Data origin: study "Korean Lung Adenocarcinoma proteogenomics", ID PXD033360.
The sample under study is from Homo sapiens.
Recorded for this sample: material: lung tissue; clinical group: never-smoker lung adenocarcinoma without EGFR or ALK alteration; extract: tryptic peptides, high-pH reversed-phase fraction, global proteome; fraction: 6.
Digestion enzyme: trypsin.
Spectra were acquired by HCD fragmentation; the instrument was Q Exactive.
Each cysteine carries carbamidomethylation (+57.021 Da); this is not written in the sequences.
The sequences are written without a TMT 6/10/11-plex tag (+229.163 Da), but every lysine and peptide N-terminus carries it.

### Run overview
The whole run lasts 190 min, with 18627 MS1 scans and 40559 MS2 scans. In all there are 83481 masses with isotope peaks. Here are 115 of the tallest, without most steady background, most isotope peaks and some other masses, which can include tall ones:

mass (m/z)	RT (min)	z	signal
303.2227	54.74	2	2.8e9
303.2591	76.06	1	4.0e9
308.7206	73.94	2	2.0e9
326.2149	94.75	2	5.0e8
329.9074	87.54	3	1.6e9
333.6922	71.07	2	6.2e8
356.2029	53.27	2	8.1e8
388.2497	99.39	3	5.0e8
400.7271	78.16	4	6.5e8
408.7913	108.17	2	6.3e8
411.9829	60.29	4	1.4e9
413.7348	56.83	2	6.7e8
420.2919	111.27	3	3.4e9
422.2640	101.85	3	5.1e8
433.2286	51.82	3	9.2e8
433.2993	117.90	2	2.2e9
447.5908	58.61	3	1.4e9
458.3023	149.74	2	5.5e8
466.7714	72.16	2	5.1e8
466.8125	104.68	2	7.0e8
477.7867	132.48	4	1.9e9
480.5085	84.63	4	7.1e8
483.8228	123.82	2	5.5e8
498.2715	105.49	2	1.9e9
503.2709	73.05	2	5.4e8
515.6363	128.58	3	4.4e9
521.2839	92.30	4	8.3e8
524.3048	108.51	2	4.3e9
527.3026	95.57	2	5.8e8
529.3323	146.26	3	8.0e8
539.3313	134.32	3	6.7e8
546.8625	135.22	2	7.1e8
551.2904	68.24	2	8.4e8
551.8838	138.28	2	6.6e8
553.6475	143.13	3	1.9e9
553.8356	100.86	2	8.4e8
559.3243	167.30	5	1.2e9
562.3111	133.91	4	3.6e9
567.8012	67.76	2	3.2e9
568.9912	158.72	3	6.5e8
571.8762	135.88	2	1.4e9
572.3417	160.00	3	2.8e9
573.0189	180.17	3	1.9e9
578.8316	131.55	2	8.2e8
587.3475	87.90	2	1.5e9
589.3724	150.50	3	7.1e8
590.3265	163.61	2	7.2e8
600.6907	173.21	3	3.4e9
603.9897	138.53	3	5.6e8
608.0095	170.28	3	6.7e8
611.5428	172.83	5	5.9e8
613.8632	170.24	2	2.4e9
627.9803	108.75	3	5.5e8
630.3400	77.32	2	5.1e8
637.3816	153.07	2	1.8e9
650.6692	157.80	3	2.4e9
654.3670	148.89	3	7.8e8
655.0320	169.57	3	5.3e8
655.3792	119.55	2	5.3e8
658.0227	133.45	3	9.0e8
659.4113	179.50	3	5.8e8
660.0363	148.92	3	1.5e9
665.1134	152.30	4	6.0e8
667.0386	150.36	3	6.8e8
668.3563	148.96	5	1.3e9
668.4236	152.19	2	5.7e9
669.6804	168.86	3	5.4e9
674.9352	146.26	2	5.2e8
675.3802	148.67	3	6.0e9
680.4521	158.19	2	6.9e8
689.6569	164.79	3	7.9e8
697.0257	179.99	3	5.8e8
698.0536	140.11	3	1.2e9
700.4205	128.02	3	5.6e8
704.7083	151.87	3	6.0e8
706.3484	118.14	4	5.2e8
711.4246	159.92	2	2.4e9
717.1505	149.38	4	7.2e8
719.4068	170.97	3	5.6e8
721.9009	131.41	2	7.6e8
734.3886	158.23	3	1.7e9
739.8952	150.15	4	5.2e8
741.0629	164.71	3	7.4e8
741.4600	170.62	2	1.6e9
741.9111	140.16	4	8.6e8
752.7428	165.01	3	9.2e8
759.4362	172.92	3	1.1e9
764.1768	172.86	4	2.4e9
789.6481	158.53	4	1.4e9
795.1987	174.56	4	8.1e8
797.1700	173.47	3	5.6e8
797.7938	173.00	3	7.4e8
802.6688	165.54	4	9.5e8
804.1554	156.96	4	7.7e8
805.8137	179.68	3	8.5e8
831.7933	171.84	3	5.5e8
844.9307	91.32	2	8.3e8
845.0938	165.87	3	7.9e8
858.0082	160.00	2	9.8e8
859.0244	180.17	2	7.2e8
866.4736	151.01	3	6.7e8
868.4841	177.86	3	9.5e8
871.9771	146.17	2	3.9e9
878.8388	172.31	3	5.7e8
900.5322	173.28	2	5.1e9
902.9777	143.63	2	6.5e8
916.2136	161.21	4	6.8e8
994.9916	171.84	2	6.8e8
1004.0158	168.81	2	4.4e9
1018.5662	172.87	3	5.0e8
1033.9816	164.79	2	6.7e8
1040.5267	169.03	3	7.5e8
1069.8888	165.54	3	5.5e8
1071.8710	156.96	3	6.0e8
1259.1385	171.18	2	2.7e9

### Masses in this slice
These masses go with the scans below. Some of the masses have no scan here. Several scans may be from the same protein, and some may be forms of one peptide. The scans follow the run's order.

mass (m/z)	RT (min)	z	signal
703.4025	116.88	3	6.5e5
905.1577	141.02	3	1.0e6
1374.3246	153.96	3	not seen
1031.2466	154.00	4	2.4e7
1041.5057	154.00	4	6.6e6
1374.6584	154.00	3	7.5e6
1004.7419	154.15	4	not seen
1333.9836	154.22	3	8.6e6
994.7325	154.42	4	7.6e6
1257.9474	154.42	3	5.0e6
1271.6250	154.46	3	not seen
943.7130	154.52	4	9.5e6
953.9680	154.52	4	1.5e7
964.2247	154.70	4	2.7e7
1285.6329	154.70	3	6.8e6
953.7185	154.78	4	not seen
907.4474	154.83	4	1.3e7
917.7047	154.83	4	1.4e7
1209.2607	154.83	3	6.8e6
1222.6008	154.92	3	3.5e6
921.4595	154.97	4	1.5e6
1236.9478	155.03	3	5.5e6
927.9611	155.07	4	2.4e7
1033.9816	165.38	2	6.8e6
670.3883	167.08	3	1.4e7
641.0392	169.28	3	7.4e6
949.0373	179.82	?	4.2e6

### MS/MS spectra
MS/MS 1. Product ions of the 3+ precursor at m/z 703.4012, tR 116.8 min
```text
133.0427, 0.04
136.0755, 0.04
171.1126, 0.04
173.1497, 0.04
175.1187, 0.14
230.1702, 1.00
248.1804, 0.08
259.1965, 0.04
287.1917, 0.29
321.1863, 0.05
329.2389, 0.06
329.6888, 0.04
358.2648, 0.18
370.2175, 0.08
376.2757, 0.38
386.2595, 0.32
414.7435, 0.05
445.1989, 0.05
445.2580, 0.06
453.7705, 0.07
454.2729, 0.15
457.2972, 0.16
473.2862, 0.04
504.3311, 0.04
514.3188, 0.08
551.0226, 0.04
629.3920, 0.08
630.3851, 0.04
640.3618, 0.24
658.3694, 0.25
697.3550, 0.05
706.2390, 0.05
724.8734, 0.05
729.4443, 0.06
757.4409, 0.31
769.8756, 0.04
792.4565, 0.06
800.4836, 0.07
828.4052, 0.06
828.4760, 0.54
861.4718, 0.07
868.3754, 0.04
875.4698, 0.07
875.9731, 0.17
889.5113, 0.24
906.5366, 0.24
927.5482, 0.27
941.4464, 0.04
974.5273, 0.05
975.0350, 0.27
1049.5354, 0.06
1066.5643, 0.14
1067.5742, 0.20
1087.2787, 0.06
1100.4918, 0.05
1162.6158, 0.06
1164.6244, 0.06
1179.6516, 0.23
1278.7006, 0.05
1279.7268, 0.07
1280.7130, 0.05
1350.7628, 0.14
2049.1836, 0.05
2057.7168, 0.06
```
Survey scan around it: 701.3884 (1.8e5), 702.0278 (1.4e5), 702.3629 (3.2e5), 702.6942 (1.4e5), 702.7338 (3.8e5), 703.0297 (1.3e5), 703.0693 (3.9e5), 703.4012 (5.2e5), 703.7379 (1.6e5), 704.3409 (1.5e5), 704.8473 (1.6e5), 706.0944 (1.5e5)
Peak labels: 376.28 y1 +K | 906.54 y5 | 453.77 y5²⁺ | 1066.56 y6 +C | 1179.65 y7 +L | 287.19 b1 +G | 386.26 b2 +V | 457.30 b3 +A | 514.32 b4 +G | 658.37 b6 +GS | 757.44 b7 +V | 828.48 b8 +A | 927.55 b9 +V | 629.39 y3-NH3 | 792.46 y4-NH3 | 889.51 y5-NH3 | 445.26 y5-NH3²⁺ | 1049.54 y6-NH3 | 1162.62 y7-NH3 | 640.36 b6-H2O | 259.20 a1 | 358.26 a2 | 729.44 a7 | 800.48 a8 | 171.11 internal-VA | 133.04 immonium C(cam) | 136.08 immonium Y | 230.17 tag ion | 454.27 y5²⁺ isotope | 1067.57 y6 isotope
Ranking:
1. GVAGGSVAVLCPYNRK as its M+2 isotope, 0.99

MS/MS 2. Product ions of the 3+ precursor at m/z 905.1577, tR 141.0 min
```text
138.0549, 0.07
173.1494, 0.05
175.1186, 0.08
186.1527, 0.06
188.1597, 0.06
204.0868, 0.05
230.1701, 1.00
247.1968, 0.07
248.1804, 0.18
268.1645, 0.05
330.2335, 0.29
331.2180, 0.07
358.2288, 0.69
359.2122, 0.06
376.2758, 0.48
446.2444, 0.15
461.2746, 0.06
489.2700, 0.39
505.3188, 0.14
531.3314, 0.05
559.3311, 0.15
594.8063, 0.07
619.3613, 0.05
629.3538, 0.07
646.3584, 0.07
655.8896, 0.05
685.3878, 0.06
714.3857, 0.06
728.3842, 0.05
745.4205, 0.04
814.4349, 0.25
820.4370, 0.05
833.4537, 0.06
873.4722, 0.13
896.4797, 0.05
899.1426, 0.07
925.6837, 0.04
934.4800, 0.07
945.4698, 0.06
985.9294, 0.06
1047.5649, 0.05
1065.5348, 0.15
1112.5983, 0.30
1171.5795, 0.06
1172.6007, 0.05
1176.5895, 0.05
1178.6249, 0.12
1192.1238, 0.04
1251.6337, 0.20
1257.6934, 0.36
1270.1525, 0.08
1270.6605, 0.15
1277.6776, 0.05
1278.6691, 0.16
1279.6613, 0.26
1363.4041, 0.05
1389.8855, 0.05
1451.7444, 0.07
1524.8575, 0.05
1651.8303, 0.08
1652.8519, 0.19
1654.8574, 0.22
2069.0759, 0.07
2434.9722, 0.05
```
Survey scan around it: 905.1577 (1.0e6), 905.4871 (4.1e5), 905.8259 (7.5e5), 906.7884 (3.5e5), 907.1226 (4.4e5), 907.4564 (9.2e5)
Peak labels: 376.28 y1 +K | 505.32 y2 +E | 619.36 y3 +N | 820.44 y5 +SN | 934.48 y6 +N | 1047.56 y7 +L | 1257.69 y9 +PL | 629.35 y9²⁺ | 1524.86 y12 +PAV | 1112.60 y18²⁺ | 358.23 b1 +Q | 489.27 b2 +M | 685.39 b4 +PV | 814.43 b5 +E | 945.47 b6 +M | 594.81 b8²⁺ +SR | 728.38 b11²⁺ +PAV | 833.45 b13²⁺ +PL | 1171.58 b8-NH3 | 330.23 a1 | 461.27 a2 | 899.14 prec-NH3³⁺ | 268.16 internal-PAV | 230.17 tag ion
Ranking:
1. QMPVEMSRPAVPLLNSNNEK as its M+1 isotope, 0.99

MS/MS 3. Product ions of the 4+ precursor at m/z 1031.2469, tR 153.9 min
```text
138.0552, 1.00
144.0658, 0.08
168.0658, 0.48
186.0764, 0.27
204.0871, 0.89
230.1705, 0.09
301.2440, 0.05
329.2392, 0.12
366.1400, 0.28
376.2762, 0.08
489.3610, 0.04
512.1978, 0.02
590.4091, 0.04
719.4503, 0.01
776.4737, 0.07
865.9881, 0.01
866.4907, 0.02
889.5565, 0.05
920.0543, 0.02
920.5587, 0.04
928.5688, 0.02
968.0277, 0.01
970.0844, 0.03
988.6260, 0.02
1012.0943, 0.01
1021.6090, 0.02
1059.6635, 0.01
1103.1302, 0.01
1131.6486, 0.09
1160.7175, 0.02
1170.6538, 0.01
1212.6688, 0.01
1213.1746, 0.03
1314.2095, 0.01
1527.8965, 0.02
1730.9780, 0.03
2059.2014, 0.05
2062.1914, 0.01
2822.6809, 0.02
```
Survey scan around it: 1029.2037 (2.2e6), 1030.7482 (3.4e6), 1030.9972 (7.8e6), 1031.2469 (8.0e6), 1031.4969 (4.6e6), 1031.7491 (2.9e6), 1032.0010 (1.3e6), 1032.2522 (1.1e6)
Peak labels: 376.28 y1 +K | 489.36 y2 +L | 590.41 y3 +T | 719.45 y4 +E | 776.47 y5 +G | 889.56 y6 +L | 988.63 y7 +V | 1059.66 y8 +A | 1160.72 y9 +T | 1527.90 y13 | 329.24 b1 +V | 301.24 a1 | 138.06 HexNAc fragment oxonium | 144.07 HexNAc fragment oxonium | 168.07 HexNAc-2H2O oxonium | 186.08 HexNAc-H2O oxonium | 204.09 HexNAc oxonium | 366.14 HexHexNAc oxonium | 512.20 HexHexNAcFuc oxonium | 928.57 Y0²⁺ | 1103.13 Y1+Fuc²⁺ | 1131.65 Y2²⁺ | 1212.67 Y3²⁺ | 2059.20 Y1 | 230.17 tag ion | 1213.17 Y3²⁺ isotope
Ranking:
1. VPGNVTAVLGETLK carrying about 2264 Da of N-glycan of unsettled composition, taking the precursor as the M+2 isotope peak, 0.90

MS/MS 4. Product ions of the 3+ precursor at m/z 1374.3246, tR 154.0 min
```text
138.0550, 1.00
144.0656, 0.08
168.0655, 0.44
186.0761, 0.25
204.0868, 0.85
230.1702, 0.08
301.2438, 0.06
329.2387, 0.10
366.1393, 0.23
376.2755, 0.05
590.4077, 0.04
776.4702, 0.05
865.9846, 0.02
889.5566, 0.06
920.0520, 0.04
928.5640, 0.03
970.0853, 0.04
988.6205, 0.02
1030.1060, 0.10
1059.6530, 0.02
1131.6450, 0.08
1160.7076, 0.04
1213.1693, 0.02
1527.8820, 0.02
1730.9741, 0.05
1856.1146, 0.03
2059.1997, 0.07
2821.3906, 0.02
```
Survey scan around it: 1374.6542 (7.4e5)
Peak labels: 376.28 y1 +K | 590.41 y3 +TL | 776.47 y5 +GE | 889.56 y6 +L | 988.62 y7 +V | 1059.65 y8 +A | 1160.71 y9 +T | 1527.88 y13 | 329.24 b1 +V | 301.24 a1 | 138.06 HexNAc fragment oxonium | 144.07 HexNAc fragment oxonium | 168.07 HexNAc-2H2O oxonium | 186.08 HexNAc-H2O oxonium | 204.09 HexNAc oxonium | 366.14 HexHexNAc oxonium | 928.56 Y0²⁺ | 1030.11 Y1²⁺ | 1131.65 Y2²⁺ | 1856.11 Y0 | 2059.20 Y1 | 230.17 tag ion
Ranking:
1. VPGNVTAVLGETLK carrying about 2264 Da of N-glycan of unsettled composition, taking the precursor as the M+1 isotope peak, 0.90

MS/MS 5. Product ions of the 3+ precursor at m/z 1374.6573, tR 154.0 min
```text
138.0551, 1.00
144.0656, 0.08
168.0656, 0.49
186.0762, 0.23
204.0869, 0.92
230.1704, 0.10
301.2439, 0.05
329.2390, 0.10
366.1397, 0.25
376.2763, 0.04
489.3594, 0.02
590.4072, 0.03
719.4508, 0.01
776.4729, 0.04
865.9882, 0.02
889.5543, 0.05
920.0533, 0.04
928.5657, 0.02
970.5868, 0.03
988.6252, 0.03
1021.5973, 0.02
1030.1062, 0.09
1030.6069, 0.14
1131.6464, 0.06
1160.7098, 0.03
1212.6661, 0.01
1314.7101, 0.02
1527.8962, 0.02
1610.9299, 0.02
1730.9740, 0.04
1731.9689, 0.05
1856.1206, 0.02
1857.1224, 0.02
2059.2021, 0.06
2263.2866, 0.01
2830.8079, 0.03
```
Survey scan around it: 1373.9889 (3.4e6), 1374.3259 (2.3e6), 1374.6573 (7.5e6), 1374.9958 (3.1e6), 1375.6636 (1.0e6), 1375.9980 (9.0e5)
Peak labels: 376.28 y1 +K | 489.36 y2 +L | 590.41 y3 +T | 719.45 y4 +E | 776.47 y5 +G | 889.55 y6 +L | 988.63 y7 +V | 1160.71 y9 +TA | 1527.90 y13 | 329.24 b1 +V | 301.24 a1 | 138.06 HexNAc fragment oxonium | 144.07 HexNAc fragment oxonium | 168.07 HexNAc-2H2O oxonium | 186.08 HexNAc-H2O oxonium | 204.09 HexNAc oxonium | 366.14 HexHexNAc oxonium | 928.57 Y0²⁺ | 1030.11 Y1²⁺ | 1131.65 Y2²⁺ | 1212.67 Y3²⁺ | 1856.12 Y0 | 2059.20 Y1 | 230.17 tag ion | 1030.61 Y1²⁺ isotope | 1857.12 Y0 isotope
Ranking:
1. VPGNVTAVLGETLK with an N-glycan of about 2264 Da, composition not settled, taking the precursor as the M+2 isotope peak, 0.90

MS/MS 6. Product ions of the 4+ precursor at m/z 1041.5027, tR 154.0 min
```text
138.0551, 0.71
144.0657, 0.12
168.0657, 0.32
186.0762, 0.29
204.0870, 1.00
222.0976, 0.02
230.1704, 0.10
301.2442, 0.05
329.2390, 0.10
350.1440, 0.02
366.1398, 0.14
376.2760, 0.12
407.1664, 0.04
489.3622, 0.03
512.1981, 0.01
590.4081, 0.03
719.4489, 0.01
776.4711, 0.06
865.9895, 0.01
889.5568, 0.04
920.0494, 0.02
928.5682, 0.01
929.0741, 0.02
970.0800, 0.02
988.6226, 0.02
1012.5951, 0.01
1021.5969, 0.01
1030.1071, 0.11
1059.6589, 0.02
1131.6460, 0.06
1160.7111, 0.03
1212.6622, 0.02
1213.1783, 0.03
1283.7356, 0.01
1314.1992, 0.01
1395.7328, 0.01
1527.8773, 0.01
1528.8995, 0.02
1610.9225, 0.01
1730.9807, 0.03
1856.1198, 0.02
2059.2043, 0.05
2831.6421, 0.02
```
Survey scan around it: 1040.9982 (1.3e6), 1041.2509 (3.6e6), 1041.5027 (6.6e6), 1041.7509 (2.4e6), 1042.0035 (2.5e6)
Peak labels: 376.28 y1 +K | 489.36 y2 +L | 590.41 y3 +T | 719.45 y4 +E | 776.47 y5 +G | 889.56 y6 +L | 988.62 y7 +V | 1059.66 y8 +A | 1160.71 y9 +T | 329.24 b1 +V | 301.24 a1 | 138.06 HexNAc fragment oxonium | 144.07 HexNAc fragment oxonium | 168.07 HexNAc-2H2O oxonium | 186.08 HexNAc-H2O oxonium | 204.09 HexNAc oxonium | 366.14 HexHexNAc oxonium | 512.20 HexHexNAcFuc oxonium | 928.57 Y0²⁺ | 1030.11 Y1²⁺ | 1131.65 Y2²⁺ | 1212.66 Y3²⁺ | 1856.12 Y0 | 2059.20 Y1 | 230.17 tag ion | 929.07 Y0²⁺ isotope
Ranking:
1. VPGNVTAVLGETLK with an N-glycan of about 2305 Da, composition not settled, taking the precursor as the M+2 isotope peak, 0.90

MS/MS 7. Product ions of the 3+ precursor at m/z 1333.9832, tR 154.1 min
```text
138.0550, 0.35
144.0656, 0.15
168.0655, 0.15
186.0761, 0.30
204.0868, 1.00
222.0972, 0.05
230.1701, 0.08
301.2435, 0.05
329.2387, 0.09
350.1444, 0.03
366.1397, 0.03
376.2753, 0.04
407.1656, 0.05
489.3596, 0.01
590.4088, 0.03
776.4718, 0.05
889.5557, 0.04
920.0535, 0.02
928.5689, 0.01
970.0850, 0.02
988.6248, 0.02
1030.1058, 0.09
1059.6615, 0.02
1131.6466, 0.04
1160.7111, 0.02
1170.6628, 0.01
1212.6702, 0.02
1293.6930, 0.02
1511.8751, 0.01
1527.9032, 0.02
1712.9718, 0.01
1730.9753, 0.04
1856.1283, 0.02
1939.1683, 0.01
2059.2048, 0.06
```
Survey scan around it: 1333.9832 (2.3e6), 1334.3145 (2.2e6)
Peak labels: 376.28 y1 +K | 489.36 y2 +L | 590.41 y3 +T | 776.47 y5 +GE | 889.56 y6 +L | 988.62 y7 +V | 1059.66 y8 +A | 1160.71 y9 +T | 1527.90 y13 | 329.24 b1 +V | 301.24 a1 | 138.06 HexNAc fragment oxonium | 144.07 HexNAc fragment oxonium | 168.07 HexNAc-2H2O oxonium | 186.08 HexNAc-H2O oxonium | 204.09 HexNAc oxonium | 366.14 HexHexNAc oxonium | 928.57 Y0²⁺ | 1030.11 Y1²⁺ | 1131.65 Y2²⁺ | 1212.67 Y3²⁺ | 1293.69 Y4²⁺ | 1856.13 Y0 | 2059.20 Y1 | 230.17 tag ion
Ranking:
1. VPGNVTAVLGETLK carrying about 2143 Da of N-glycan of unsettled composition, taking the precursor as the M+1 isotope peak, 0.90

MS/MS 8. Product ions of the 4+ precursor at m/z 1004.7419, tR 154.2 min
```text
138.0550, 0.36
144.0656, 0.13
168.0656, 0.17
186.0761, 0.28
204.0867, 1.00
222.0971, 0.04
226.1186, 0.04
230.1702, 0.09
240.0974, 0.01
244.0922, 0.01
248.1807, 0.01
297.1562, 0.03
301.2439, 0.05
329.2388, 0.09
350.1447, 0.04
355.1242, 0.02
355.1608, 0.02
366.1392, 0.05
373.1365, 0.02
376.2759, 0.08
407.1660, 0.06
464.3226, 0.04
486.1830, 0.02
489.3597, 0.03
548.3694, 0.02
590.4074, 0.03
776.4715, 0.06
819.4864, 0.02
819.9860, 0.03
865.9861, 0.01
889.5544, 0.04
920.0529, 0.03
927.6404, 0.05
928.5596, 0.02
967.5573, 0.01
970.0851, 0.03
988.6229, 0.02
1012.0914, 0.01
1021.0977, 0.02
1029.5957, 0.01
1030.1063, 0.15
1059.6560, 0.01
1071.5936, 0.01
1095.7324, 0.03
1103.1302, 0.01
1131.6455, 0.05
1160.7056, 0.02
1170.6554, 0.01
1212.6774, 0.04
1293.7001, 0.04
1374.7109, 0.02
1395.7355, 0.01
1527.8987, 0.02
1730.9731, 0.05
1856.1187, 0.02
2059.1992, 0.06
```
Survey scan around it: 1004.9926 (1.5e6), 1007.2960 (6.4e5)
Peak labels: 376.28 y1 +K | 489.36 y2 +L | 590.41 y3 +T | 776.47 y5 +GE | 889.55 y6 +L | 988.62 y7 +V | 1059.66 y8 +A | 1160.71 y9 +T | 1527.90 y13 | 329.24 b1 +V | 301.24 a1 | 138.06 HexNAc fragment oxonium | 144.07 HexNAc fragment oxonium | 168.07 HexNAc-2H2O oxonium | 186.08 HexNAc-H2O oxonium | 204.09 HexNAc oxonium | 366.14 HexHexNAc oxonium | 928.56 Y0²⁺ | 1030.11 Y1²⁺ | 1103.13 Y1+Fuc²⁺ | 1131.65 Y2²⁺ | 1212.68 Y3²⁺ | 1293.70 Y4²⁺ | 1856.12 Y0 | 2059.20 Y1 | 230.17 tag ion
Ranking:
1. VPGNVTAVLGETLK, glycosylated (about 2159 Da of glycan, composition uncertain), taking the precursor as the M+1 isotope peak, 0.90

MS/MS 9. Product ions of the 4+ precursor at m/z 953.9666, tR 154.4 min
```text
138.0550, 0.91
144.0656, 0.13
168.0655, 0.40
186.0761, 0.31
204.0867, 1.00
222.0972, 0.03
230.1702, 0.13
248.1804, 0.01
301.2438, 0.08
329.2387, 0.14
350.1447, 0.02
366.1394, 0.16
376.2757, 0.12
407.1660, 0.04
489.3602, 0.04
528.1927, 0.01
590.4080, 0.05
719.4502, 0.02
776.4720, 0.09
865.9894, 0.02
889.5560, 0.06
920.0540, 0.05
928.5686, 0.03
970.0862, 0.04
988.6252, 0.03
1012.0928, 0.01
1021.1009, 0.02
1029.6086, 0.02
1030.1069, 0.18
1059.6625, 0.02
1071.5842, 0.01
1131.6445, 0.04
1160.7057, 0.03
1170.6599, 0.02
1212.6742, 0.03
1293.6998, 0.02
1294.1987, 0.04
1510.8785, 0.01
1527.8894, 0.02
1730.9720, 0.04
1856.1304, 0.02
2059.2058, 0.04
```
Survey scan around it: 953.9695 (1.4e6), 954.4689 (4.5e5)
Peak labels: 376.28 y1 +K | 489.36 y2 +L | 590.41 y3 +T | 719.45 y4 +E | 776.47 y5 +G | 889.56 y6 +L | 988.63 y7 +V | 1059.66 y8 +A | 1160.71 y9 +T | 1527.89 y13 | 329.24 b1 +V | 1510.88 y13-NH3 | 301.24 a1 | 138.06 HexNAc fragment oxonium | 144.07 HexNAc fragment oxonium | 168.07 HexNAc-2H2O oxonium | 186.08 HexNAc-H2O oxonium | 204.09 HexNAc oxonium | 366.14 HexHexNAc oxonium | 528.19 Hex2HexNAc oxonium | 928.57 Y0²⁺ | 1030.11 Y1²⁺ | 1131.64 Y2²⁺ | 1212.67 Y3²⁺ | 1293.70 Y4²⁺ | 1856.13 Y0 | 2059.21 Y1 | 230.17 tag ion | 1294.20 Y4²⁺ isotope
Ranking:
1. VPGNVTAVLGETLK plus an N-glycan near 1956 Da; its composition is open, taking the precursor as the M+1 isotope peak, 0.90

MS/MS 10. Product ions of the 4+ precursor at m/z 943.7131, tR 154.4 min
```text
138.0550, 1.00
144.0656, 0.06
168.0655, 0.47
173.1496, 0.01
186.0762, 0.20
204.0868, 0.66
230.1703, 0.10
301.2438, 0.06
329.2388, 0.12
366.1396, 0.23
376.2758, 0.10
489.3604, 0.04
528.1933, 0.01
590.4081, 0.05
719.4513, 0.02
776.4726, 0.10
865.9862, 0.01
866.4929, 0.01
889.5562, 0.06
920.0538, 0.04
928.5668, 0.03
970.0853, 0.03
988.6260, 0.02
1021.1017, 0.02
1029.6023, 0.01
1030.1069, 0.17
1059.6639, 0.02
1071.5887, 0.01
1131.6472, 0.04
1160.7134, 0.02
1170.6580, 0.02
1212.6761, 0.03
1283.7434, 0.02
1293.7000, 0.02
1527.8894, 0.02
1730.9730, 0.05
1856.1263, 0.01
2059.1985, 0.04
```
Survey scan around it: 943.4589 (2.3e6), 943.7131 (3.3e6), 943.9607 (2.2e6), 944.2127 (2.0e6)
Peak labels: 376.28 y1 +K | 489.36 y2 +L | 590.41 y3 +T | 719.45 y4 +E | 776.47 y5 +G | 889.56 y6 +L | 988.63 y7 +V | 1059.66 y8 +A | 1160.71 y9 +T | 1527.89 y13 | 329.24 b1 +V | 301.24 a1 | 138.06 HexNAc fragment oxonium | 144.07 HexNAc fragment oxonium | 168.07 HexNAc-2H2O oxonium | 186.08 HexNAc-H2O oxonium | 204.09 HexNAc oxonium | 366.14 HexHexNAc oxonium | 528.19 Hex2HexNAc oxonium | 928.57 Y0²⁺ | 1030.11 Y1²⁺ | 1131.65 Y2²⁺ | 1212.68 Y3²⁺ | 1293.70 Y4²⁺ | 1856.13 Y0 | 2059.20 Y1 | 230.17 tag ion
Ranking:
1. VPGNVTAVLGETLK, glycosylated (about 1915 Da of glycan, composition uncertain), taking the precursor as the M+1 isotope peak, 0.90

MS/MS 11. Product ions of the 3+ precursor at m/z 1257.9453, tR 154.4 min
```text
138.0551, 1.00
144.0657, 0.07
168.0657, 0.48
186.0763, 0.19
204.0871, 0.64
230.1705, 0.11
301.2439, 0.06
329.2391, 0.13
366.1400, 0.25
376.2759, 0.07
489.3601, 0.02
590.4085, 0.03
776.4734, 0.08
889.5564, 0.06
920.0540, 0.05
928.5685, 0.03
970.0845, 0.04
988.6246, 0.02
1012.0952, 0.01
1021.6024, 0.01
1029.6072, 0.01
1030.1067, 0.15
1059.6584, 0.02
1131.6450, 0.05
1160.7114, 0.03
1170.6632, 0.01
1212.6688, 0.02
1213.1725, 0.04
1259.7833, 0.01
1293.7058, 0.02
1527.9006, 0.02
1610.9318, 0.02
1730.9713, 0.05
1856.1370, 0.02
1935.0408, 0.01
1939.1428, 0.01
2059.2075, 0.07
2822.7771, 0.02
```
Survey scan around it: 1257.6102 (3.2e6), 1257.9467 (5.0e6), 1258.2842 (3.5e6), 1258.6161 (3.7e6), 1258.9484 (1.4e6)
Peak labels: 376.28 y1 +K | 489.36 y2 +L | 590.41 y3 +T | 776.47 y5 +GE | 889.56 y6 +L | 988.62 y7 +V | 1059.66 y8 +A | 1160.71 y9 +T | 1259.78 y10 +V | 1527.90 y13 +PGN | 329.24 b1 +V | 301.24 a1 | 138.06 HexNAc fragment oxonium | 144.07 HexNAc fragment oxonium | 168.07 HexNAc-2H2O oxonium | 186.08 HexNAc-H2O oxonium | 204.09 HexNAc oxonium | 366.14 HexHexNAc oxonium | 928.57 Y0²⁺ | 1030.11 Y1²⁺ | 1131.65 Y2²⁺ | 1212.67 Y3²⁺ | 1293.71 Y4²⁺ | 1856.14 Y0 | 2059.21 Y1 | 230.17 tag ion | 1213.17 Y3²⁺ isotope
Ranking:
1. VPGNVTAVLGETLK with an N-glycan of about 1915 Da, composition not settled, taking the precursor as the M+1 isotope peak, 0.90

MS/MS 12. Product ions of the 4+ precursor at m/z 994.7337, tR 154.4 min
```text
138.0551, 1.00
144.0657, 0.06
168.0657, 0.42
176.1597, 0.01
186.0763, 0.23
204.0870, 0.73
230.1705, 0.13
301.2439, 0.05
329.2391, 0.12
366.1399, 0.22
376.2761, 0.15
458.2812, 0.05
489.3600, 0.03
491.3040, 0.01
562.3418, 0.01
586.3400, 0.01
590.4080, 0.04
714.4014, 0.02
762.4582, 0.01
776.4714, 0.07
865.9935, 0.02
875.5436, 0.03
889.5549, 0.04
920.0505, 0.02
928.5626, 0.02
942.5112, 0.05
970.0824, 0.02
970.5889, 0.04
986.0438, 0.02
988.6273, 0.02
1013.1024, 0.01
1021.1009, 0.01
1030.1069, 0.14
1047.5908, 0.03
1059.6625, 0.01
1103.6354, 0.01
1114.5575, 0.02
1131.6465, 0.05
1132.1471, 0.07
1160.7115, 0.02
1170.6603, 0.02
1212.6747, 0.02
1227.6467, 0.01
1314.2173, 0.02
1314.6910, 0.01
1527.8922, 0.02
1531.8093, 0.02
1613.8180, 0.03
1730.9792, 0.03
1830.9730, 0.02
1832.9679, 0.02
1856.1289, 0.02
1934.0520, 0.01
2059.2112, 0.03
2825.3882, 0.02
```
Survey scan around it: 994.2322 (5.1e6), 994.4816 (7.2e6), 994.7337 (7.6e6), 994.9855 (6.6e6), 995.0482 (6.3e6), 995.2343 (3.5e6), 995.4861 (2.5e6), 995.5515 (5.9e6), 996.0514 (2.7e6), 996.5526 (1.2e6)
Peak labels: 376.28 y1 +K | 489.36 y2 +L | 590.41 y3 +T | 776.47 y5 +GE | 889.55 y6 +L | 988.63 y7 +V | 1059.66 y8 +A | 1160.71 y9 +T | 1527.89 y13 | 329.24 b1 +V | 301.24 a1 | 138.06 HexNAc fragment oxonium | 144.07 HexNAc fragment oxonium | 168.07 HexNAc-2H2O oxonium | 186.08 HexNAc-H2O oxonium | 204.09 HexNAc oxonium | 366.14 HexHexNAc oxonium | 928.56 Y0²⁺ | 1030.11 Y1²⁺ | 1131.65 Y2²⁺ | 1212.67 Y3²⁺ | 1856.13 Y0 | 2059.21 Y1 | 230.17 tag ion | 1132.15 Y2²⁺ isotope
Ranking:
1. VPGNVTAVLGETLK carrying about 2118 Da of N-glycan of unsettled composition, taking the precursor as the M+2 isotope peak, 0.90

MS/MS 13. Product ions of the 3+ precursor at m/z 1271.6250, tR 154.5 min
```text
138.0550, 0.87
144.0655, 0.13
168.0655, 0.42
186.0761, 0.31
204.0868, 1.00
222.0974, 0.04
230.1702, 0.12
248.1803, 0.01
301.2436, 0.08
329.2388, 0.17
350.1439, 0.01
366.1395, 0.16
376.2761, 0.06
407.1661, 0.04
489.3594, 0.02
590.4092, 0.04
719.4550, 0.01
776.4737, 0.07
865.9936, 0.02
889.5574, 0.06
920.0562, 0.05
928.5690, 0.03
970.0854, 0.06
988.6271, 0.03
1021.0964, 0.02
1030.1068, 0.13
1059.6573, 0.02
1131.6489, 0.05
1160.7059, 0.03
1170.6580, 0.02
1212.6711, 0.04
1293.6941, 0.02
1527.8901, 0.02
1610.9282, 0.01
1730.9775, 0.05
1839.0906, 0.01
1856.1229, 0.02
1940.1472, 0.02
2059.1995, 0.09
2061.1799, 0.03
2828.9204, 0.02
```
Peak labels: 376.28 y1 +K | 489.36 y2 +L | 590.41 y3 +T | 719.46 y4 +E | 776.47 y5 +G | 889.56 y6 +L | 988.63 y7 +V | 1059.66 y8 +A | 1160.71 y9 +T | 1527.89 y13 | 329.24 b1 +V | 301.24 a1 | 138.06 HexNAc fragment oxonium | 144.07 HexNAc fragment oxonium | 168.07 HexNAc-2H2O oxonium | 186.08 HexNAc-H2O oxonium | 204.09 HexNAc oxonium | 366.14 HexHexNAc oxonium | 928.57 Y0²⁺ | 1030.11 Y1²⁺ | 1131.65 Y2²⁺ | 1212.67 Y3²⁺ | 1293.69 Y4²⁺ | 1856.12 Y0 | 2059.20 Y1 | 230.17 tag ion
Ranking:
1. VPGNVTAVLGETLK plus an N-glycan near 1956 Da; its composition is open, taking the precursor as the M+1 isotope peak, 0.90

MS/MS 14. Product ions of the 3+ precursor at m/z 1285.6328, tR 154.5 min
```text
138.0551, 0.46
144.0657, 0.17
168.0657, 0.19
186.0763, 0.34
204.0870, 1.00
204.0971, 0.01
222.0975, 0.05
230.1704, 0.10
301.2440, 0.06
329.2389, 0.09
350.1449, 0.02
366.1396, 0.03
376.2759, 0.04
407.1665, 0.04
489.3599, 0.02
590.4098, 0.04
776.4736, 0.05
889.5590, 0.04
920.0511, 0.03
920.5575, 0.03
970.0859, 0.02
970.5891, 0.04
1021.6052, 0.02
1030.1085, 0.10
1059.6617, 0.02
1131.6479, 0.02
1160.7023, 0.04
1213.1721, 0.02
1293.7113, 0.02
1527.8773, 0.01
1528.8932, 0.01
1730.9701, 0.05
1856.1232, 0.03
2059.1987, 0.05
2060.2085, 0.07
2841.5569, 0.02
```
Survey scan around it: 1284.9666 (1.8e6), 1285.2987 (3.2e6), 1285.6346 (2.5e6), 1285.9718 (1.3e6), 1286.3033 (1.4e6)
Peak labels: 376.28 y1 +K | 489.36 y2 +L | 590.41 y3 +T | 776.47 y5 +GE | 889.56 y6 +L | 1059.66 y8 +AV | 1160.70 y9 +T | 1527.88 y13 | 329.24 b1 +V | 301.24 a1 | 138.06 HexNAc fragment oxonium | 144.07 HexNAc fragment oxonium | 168.07 HexNAc-2H2O oxonium | 186.08 HexNAc-H2O oxonium | 204.09 HexNAc oxonium | 366.14 HexHexNAc oxonium | 1030.11 Y1²⁺ | 1131.65 Y2²⁺ | 1293.71 Y4²⁺ | 1856.12 Y0 | 2059.20 Y1 | 230.17 tag ion | 1528.89 y13 isotope | 2060.21 Y1 isotope
Ranking:
1. VPGNVTAVLGETLK carrying about 1997 Da of N-glycan of unsettled composition, taking the precursor as the M+2 isotope peak, 0.90

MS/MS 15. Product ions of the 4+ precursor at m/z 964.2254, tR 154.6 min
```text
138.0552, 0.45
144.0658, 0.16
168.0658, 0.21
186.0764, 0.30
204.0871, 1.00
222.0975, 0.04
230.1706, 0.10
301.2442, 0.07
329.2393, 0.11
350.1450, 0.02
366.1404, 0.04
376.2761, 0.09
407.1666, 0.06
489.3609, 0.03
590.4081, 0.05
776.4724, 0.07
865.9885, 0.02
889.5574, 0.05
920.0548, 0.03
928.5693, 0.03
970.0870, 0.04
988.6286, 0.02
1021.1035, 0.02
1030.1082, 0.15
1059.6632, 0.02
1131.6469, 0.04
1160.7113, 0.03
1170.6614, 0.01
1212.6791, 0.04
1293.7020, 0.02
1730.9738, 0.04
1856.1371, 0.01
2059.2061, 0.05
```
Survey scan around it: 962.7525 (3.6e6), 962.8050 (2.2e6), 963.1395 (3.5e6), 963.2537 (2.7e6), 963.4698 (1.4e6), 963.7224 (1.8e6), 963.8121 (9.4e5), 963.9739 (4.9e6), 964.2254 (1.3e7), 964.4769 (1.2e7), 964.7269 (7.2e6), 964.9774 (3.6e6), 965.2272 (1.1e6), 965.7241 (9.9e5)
Peak labels: 376.28 y1 +K | 489.36 y2 +L | 590.41 y3 +T | 776.47 y5 +GE | 889.56 y6 +L | 988.63 y7 +V | 1059.66 y8 +A | 1160.71 y9 +T | 329.24 b1 +V | 301.24 a1 | 138.06 HexNAc fragment oxonium | 144.07 HexNAc fragment oxonium | 168.07 HexNAc-2H2O oxonium | 186.08 HexNAc-H2O oxonium | 204.09 HexNAc oxonium | 366.14 HexHexNAc oxonium | 928.57 Y0²⁺ | 1030.11 Y1²⁺ | 1131.65 Y2²⁺ | 1212.68 Y3²⁺ | 1293.70 Y4²⁺ | 1856.14 Y0 | 2059.21 Y1 | 230.17 tag ion
Ranking:
1. VPGNVTAVLGETLK carrying about 1997 Da of N-glycan of unsettled composition, taking the precursor as the M+1 isotope peak, 0.90

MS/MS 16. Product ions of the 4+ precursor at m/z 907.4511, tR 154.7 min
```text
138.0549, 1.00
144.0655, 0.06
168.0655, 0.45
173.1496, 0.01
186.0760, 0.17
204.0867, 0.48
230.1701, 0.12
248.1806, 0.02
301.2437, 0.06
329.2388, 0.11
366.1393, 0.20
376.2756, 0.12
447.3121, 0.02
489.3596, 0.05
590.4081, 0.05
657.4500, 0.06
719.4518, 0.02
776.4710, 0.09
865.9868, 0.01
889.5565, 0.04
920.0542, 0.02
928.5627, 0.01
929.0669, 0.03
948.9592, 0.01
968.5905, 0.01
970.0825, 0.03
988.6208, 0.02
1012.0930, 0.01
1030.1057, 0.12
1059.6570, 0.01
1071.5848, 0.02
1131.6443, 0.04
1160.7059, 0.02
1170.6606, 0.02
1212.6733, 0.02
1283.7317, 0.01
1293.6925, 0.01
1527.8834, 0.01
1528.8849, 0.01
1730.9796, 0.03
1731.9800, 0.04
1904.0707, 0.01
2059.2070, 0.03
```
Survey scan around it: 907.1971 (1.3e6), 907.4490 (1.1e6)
Peak labels: 376.28 y1 +K | 489.36 y2 +L | 590.41 y3 +T | 719.45 y4 +E | 776.47 y5 +G | 889.56 y6 +L | 988.62 y7 +V | 1059.66 y8 +A | 1160.71 y9 +T | 1527.88 y13 | 329.24 b1 +V | 301.24 a1 | 138.05 HexNAc fragment oxonium | 144.07 HexNAc fragment oxonium | 168.07 HexNAc-2H2O oxonium | 186.08 HexNAc-H2O oxonium | 204.09 HexNAc oxonium | 366.14 HexHexNAc oxonium | 928.56 Y0²⁺ | 1030.11 Y1²⁺ | 1131.64 Y2²⁺ | 1212.67 Y3²⁺ | 1293.69 Y4²⁺ | 2059.21 Y1 | 230.17 tag ion | 1528.88 y13 isotope
Ranking:
1. VPGNVTAVLGETLK with an N-glycan of about 1769 Da, composition not settled, taking the precursor as the M+2 isotope peak, 0.90

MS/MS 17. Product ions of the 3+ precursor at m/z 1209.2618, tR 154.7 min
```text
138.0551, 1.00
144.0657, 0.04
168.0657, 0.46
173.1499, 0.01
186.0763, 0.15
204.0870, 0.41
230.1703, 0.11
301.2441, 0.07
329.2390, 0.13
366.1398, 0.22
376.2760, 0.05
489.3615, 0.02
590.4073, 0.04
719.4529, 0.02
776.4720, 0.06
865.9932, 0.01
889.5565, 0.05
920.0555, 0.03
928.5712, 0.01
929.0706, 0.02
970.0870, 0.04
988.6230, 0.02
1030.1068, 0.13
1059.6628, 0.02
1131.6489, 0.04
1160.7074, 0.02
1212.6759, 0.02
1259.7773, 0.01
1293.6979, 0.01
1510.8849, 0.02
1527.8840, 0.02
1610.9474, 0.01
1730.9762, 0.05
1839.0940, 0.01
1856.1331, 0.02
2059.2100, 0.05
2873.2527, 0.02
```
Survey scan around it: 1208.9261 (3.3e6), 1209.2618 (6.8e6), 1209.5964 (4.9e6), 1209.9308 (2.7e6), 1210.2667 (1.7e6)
Peak labels: 376.28 y1 +K | 489.36 y2 +L | 590.41 y3 +T | 719.45 y4 +E | 776.47 y5 +G | 889.56 y6 +L | 988.62 y7 +V | 1059.66 y8 +A | 1160.71 y9 +T | 1259.78 y10 +V | 1527.88 y13 +PGN | 329.24 b1 +V | 301.24 a1 | 138.06 HexNAc fragment oxonium | 144.07 HexNAc fragment oxonium | 168.07 HexNAc-2H2O oxonium | 186.08 HexNAc-H2O oxonium | 204.09 HexNAc oxonium | 366.14 HexHexNAc oxonium | 928.57 Y0²⁺ | 1030.11 Y1²⁺ | 1131.65 Y2²⁺ | 1212.68 Y3²⁺ | 1293.70 Y4²⁺ | 1856.13 Y0 | 2059.21 Y1 | 230.17 tag ion | 929.07 Y0²⁺ isotope
Ranking:
1. VPGNVTAVLGETLK plus an N-glycan near 1769 Da; its composition is open, taking the precursor as the M+1 isotope peak, 0.90

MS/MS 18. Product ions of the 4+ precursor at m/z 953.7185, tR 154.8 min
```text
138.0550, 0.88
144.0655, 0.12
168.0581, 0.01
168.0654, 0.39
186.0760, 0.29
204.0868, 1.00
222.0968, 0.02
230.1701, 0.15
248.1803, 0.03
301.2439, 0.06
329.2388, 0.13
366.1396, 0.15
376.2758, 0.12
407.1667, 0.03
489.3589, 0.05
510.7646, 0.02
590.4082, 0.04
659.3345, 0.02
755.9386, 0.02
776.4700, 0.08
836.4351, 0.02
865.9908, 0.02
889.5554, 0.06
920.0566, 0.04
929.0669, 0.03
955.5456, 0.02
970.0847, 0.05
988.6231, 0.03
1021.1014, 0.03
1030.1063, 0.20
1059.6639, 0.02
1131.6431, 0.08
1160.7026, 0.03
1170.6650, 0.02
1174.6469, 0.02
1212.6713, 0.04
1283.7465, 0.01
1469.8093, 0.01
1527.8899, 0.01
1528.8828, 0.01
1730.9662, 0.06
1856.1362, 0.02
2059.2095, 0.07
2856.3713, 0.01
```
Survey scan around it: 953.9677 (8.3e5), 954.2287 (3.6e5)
Peak labels: 376.28 y1 +K | 489.36 y2 +L | 590.41 y3 +T | 776.47 y5 +GE | 889.56 y6 +L | 988.62 y7 +V | 1059.66 y8 +A | 1160.70 y9 +T | 1527.89 y13 | 329.24 b1 +V | 755.94 y13-NH3²⁺ | 301.24 a1 | 138.06 HexNAc fragment oxonium | 144.07 HexNAc fragment oxonium | 168.07 HexNAc-2H2O oxonium | 186.08 HexNAc-H2O oxonium | 204.09 HexNAc oxonium | 366.14 HexHexNAc oxonium | 1030.11 Y1²⁺ | 1131.64 Y2²⁺ | 1212.67 Y3²⁺ | 1856.14 Y0 | 2059.21 Y1 | 230.17 tag ion | 1528.88 y13 isotope
Ranking:
1. VPGNVTAVLGETLK, glycosylated (about 1956 Da of glycan, composition uncertain), 0.90

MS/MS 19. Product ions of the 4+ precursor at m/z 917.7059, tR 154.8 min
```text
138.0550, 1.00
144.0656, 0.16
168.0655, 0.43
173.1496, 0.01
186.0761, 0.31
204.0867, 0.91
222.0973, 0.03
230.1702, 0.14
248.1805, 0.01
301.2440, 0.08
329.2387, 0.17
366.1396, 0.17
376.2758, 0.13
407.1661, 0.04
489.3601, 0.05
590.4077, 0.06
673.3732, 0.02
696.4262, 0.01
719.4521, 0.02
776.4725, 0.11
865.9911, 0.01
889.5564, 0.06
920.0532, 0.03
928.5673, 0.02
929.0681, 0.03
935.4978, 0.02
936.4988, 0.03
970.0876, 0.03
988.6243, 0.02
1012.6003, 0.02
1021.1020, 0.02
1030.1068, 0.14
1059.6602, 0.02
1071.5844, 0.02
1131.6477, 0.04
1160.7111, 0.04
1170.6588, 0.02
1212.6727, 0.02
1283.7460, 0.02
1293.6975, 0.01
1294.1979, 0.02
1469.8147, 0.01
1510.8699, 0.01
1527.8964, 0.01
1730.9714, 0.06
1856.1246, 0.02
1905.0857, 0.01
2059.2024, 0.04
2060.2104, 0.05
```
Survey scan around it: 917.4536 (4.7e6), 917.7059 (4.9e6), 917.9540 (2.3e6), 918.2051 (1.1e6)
Peak labels: 376.28 y1 +K | 489.36 y2 +L | 590.41 y3 +T | 719.45 y4 +E | 776.47 y5 +G | 889.56 y6 +L | 988.62 y7 +V | 1059.66 y8 +A | 1160.71 y9 +T | 1527.90 y13 | 329.24 b1 +V | 696.43 b5 | 1510.87 y13-NH3 | 301.24 a1 | 138.06 HexNAc fragment oxonium | 144.07 HexNAc fragment oxonium | 168.07 HexNAc-2H2O oxonium | 186.08 HexNAc-H2O oxonium | 204.09 HexNAc oxonium | 366.14 HexHexNAc oxonium | 928.57 Y0²⁺ | 1030.11 Y1²⁺ | 1131.65 Y2²⁺ | 1212.67 Y3²⁺ | 1293.70 Y4²⁺ | 1856.12 Y0 | 2059.20 Y1 | 230.17 tag ion | 929.07 Y0²⁺ isotope | 1294.20 Y4²⁺ isotope | 2060.21 Y1 isotope
Ranking:
1. VPGNVTAVLGETLK with an N-glycan of about 1810 Da, composition not settled, taking the precursor as the M+2 isotope peak, 0.90

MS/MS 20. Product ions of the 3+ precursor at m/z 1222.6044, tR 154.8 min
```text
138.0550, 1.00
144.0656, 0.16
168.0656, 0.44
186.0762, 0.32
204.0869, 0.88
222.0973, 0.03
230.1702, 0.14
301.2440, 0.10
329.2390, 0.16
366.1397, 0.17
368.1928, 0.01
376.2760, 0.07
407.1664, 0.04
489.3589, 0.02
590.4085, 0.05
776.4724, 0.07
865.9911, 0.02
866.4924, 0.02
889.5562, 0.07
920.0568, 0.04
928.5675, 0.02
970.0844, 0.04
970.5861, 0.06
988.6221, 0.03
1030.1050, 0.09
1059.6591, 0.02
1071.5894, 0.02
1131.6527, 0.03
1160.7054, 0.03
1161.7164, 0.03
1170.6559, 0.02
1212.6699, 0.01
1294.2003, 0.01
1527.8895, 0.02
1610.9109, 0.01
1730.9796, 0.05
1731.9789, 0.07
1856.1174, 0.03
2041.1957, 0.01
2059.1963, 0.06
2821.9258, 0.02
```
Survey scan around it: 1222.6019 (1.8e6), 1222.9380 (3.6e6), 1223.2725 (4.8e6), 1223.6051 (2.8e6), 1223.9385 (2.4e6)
Peak labels: 376.28 y1 +K | 489.36 y2 +L | 590.41 y3 +T | 776.47 y5 +GE | 889.56 y6 +L | 988.62 y7 +V | 1059.66 y8 +A | 1160.71 y9 +T | 1527.89 y13 | 329.24 b1 +V | 301.24 a1 | 138.06 HexNAc fragment oxonium | 144.07 HexNAc fragment oxonium | 168.07 HexNAc-2H2O oxonium | 186.08 HexNAc-H2O oxonium | 204.09 HexNAc oxonium | 366.14 HexHexNAc oxonium | 928.57 Y0²⁺ | 1030.11 Y1²⁺ | 1131.65 Y2²⁺ | 1212.67 Y3²⁺ | 1856.12 Y0 | 2059.20 Y1 | 368.19 internal-PGNV | 230.17 tag ion | 1161.72 y9 isotope
Ranking:
1. VPGNVTAVLGETLK, glycosylated (about 1810 Da of glycan, composition uncertain), 0.90

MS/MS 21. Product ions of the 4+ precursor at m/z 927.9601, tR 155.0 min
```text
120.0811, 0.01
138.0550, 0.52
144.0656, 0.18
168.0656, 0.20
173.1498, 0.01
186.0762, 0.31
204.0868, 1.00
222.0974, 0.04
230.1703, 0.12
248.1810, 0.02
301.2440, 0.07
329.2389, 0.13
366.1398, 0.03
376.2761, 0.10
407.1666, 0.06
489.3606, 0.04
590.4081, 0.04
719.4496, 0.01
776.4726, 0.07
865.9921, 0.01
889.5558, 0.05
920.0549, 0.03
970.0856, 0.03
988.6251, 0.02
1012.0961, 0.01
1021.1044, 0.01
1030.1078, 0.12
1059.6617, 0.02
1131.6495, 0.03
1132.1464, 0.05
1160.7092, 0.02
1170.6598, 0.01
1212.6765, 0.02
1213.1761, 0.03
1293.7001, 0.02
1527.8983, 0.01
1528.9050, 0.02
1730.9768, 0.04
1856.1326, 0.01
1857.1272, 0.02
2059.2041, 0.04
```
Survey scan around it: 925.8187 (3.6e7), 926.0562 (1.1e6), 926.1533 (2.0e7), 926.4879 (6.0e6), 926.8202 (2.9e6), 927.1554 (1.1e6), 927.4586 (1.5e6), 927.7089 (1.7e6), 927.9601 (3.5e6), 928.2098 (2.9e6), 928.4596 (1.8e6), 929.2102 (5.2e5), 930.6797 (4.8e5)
Peak labels: 376.28 y1 +K | 489.36 y2 +L | 590.41 y3 +T | 719.45 y4 +E | 776.47 y5 +G | 889.56 y6 +L | 988.63 y7 +V | 1059.66 y8 +A | 1160.71 y9 +T | 1527.90 y13 | 329.24 b1 +V | 301.24 a1 | 138.06 HexNAc fragment oxonium | 144.07 HexNAc fragment oxonium | 168.07 HexNAc-2H2O oxonium | 186.08 HexNAc-H2O oxonium | 204.09 HexNAc oxonium | 366.14 HexHexNAc oxonium | 1030.11 Y1²⁺ | 1131.65 Y2²⁺ | 1212.68 Y3²⁺ | 1293.70 Y4²⁺ | 1856.13 Y0 | 2059.20 Y1 | 230.17 tag ion | 1132.15 Y2²⁺ isotope | 1213.18 Y3²⁺ isotope | 1528.91 y13 isotope | 1857.13 Y0 isotope
Ranking:
1. VPGNVTAVLGETLK plus an N-glycan near 1851 Da; its composition is open, taking the precursor as the M+2 isotope peak, 0.90

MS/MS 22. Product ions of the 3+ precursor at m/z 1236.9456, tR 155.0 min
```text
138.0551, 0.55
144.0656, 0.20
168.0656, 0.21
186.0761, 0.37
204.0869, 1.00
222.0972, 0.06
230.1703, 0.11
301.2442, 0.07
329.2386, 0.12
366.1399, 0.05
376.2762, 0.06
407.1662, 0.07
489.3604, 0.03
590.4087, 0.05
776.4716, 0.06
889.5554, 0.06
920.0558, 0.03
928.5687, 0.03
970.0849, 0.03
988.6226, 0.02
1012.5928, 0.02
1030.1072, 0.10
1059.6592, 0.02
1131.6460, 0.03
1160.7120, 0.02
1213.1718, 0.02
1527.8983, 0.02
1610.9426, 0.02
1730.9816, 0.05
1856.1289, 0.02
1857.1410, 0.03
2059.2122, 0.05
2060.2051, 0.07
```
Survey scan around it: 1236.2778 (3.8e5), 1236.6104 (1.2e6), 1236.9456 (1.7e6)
Peak labels: 376.28 y1 +K | 489.36 y2 +L | 590.41 y3 +T | 776.47 y5 +GE | 889.56 y6 +L | 988.62 y7 +V | 1059.66 y8 +A | 1160.71 y9 +T | 1527.90 y13 | 329.24 b1 +V | 301.24 a1 | 138.06 HexNAc fragment oxonium | 144.07 HexNAc fragment oxonium | 168.07 HexNAc-2H2O oxonium | 186.08 HexNAc-H2O oxonium | 204.09 HexNAc oxonium | 366.14 HexHexNAc oxonium | 928.57 Y0²⁺ | 1030.11 Y1²⁺ | 1131.65 Y2²⁺ | 1856.13 Y0 | 2059.21 Y1 | 230.17 tag ion | 1857.14 Y0 isotope | 2060.21 Y1 isotope
Ranking:
1. VPGNVTAVLGETLK plus an N-glycan near 1851 Da; its composition is open, taking the precursor as the M+2 isotope peak, 0.90

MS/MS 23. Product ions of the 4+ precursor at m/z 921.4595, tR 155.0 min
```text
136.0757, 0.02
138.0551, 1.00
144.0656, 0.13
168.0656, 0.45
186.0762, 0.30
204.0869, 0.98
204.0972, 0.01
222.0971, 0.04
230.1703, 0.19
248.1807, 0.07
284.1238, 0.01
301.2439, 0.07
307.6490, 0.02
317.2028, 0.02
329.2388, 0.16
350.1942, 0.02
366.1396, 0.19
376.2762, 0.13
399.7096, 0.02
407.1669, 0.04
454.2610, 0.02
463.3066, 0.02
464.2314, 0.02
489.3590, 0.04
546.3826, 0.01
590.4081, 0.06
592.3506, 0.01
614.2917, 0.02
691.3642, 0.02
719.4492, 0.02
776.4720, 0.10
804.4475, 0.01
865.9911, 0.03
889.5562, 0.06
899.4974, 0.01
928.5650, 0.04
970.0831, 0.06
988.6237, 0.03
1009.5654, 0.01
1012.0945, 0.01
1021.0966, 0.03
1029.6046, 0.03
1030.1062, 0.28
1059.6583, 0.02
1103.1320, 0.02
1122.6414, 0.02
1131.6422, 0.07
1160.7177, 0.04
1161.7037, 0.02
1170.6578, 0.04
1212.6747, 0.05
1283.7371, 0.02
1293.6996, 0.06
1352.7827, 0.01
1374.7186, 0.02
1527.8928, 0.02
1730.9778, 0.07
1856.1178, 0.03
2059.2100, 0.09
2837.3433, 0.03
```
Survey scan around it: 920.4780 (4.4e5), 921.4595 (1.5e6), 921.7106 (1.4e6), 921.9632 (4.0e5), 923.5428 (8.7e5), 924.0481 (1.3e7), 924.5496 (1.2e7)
Peak labels: 376.28 y1 +K | 489.36 y2 +L | 590.41 y3 +T | 719.45 y4 +E | 776.47 y5 +G | 889.56 y6 +L | 988.62 y7 +V | 1059.66 y8 +A | 1160.72 y9 +T | 1527.89 y13 | 329.24 b1 +V | 301.24 a1 | 138.06 HexNAc fragment oxonium | 144.07 HexNAc fragment oxonium | 168.07 HexNAc-2H2O oxonium | 186.08 HexNAc-H2O oxonium | 204.09 HexNAc oxonium | 366.14 HexHexNAc oxonium | 928.57 Y0²⁺ | 1030.11 Y1²⁺ | 1131.64 Y2²⁺ | 1212.67 Y3²⁺ | 1293.70 Y4²⁺ | 1374.72 Y5²⁺ | 1856.12 Y0 | 2059.21 Y1 | 230.17 tag ion
Ranking:
1. VPGNVTAVLGETLK with an N-glycan of about 1826 Da, composition not settled, taking the precursor as the M+1 isotope peak, 0.90

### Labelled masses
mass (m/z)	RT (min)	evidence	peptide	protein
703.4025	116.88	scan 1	GVAGGSVAVLCPYNRK as its M+2 isotope	PIGR
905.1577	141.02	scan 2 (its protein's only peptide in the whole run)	QMPVEMSRPAVPLLNSNNEK as its M+1 isotope	PECAM1 (rests on one peptide)
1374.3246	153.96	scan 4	VPGNVTAVLGETLK, glycosylated (about 2264 Da of glycan, composition uncertain), taking the precursor as the M+1 isotope peak	PIGR
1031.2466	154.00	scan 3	VPGNVTAVLGETLK plus an N-glycan near 2264 Da; its composition is open, taking the precursor as the M+2 isotope peak	PIGR
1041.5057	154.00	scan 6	VPGNVTAVLGETLK, glycosylated (about 2305 Da of glycan, composition uncertain), taking the precursor as the M+2 isotope peak	PIGR
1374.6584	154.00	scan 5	VPGNVTAVLGETLK with an N-glycan of about 2264 Da, composition not settled, taking the precursor as the M+2 isotope peak	PIGR
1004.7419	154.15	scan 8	VPGNVTAVLGETLK, glycosylated (about 2159 Da of glycan, composition uncertain), taking the precursor as the M+1 isotope peak	PIGR
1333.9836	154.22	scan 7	VPGNVTAVLGETLK, glycosylated (about 2143 Da of glycan, composition uncertain), taking the precursor as the M+1 isotope peak	PIGR
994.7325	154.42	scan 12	VPGNVTAVLGETLK plus an N-glycan near 2118 Da; its composition is open, taking the precursor as the M+2 isotope peak	PIGR
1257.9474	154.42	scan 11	VPGNVTAVLGETLK carrying about 1915 Da of N-glycan of unsettled composition, taking the precursor as the M+1 isotope peak	PIGR
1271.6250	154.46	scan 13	VPGNVTAVLGETLK plus an N-glycan near 1956 Da; its composition is open, taking the precursor as the M+1 isotope peak	PIGR
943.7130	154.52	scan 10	VPGNVTAVLGETLK carrying about 1915 Da of N-glycan of unsettled composition, taking the precursor as the M+1 isotope peak	PIGR
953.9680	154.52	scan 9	VPGNVTAVLGETLK with an N-glycan of about 1956 Da, composition not settled, taking the precursor as the M+1 isotope peak	PIGR
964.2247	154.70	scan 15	VPGNVTAVLGETLK carrying about 1997 Da of N-glycan of unsettled composition, taking the precursor as the M+1 isotope peak	PIGR
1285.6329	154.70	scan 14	VPGNVTAVLGETLK, glycosylated (about 1997 Da of glycan, composition uncertain), taking the precursor as the M+2 isotope peak	PIGR
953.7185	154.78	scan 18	VPGNVTAVLGETLK with an N-glycan of about 1956 Da, composition not settled	PIGR
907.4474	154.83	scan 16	VPGNVTAVLGETLK carrying about 1769 Da of N-glycan of unsettled composition, taking the precursor as the M+2 isotope peak	PIGR
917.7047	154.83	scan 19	VPGNVTAVLGETLK carrying about 1810 Da of N-glycan of unsettled composition, taking the precursor as the M+2 isotope peak	PIGR
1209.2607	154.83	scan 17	VPGNVTAVLGETLK, glycosylated (about 1769 Da of glycan, composition uncertain), taking the precursor as the M+1 isotope peak	PIGR
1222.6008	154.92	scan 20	VPGNVTAVLGETLK with an N-glycan of about 1810 Da, composition not settled	PIGR
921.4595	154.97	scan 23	VPGNVTAVLGETLK with an N-glycan of about 1826 Da, composition not settled, taking the precursor as the M+1 isotope peak	PIGR
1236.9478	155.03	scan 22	VPGNVTAVLGETLK plus an N-glycan near 1851 Da; its composition is open, taking the precursor as the M+2 isotope peak	PIGR
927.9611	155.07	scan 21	VPGNVTAVLGETLK plus an N-glycan near 1851 Da; its composition is open, taking the precursor as the M+2 isotope peak	PIGR
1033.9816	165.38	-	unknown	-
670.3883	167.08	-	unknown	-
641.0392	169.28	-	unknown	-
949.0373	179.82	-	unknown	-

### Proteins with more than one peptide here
- Scans 1, 3, 4, 5, 6, 7, 8, 9, 10, 11, 12, 13, 14, 15, 16, 17, 18, 19, 20, 21, 22 and 23: 2 peptides of Polymeric immunoglobulin receptor (PIGR, P01833). These scans cover residues 361-376 and 466-479 of its 764 residues.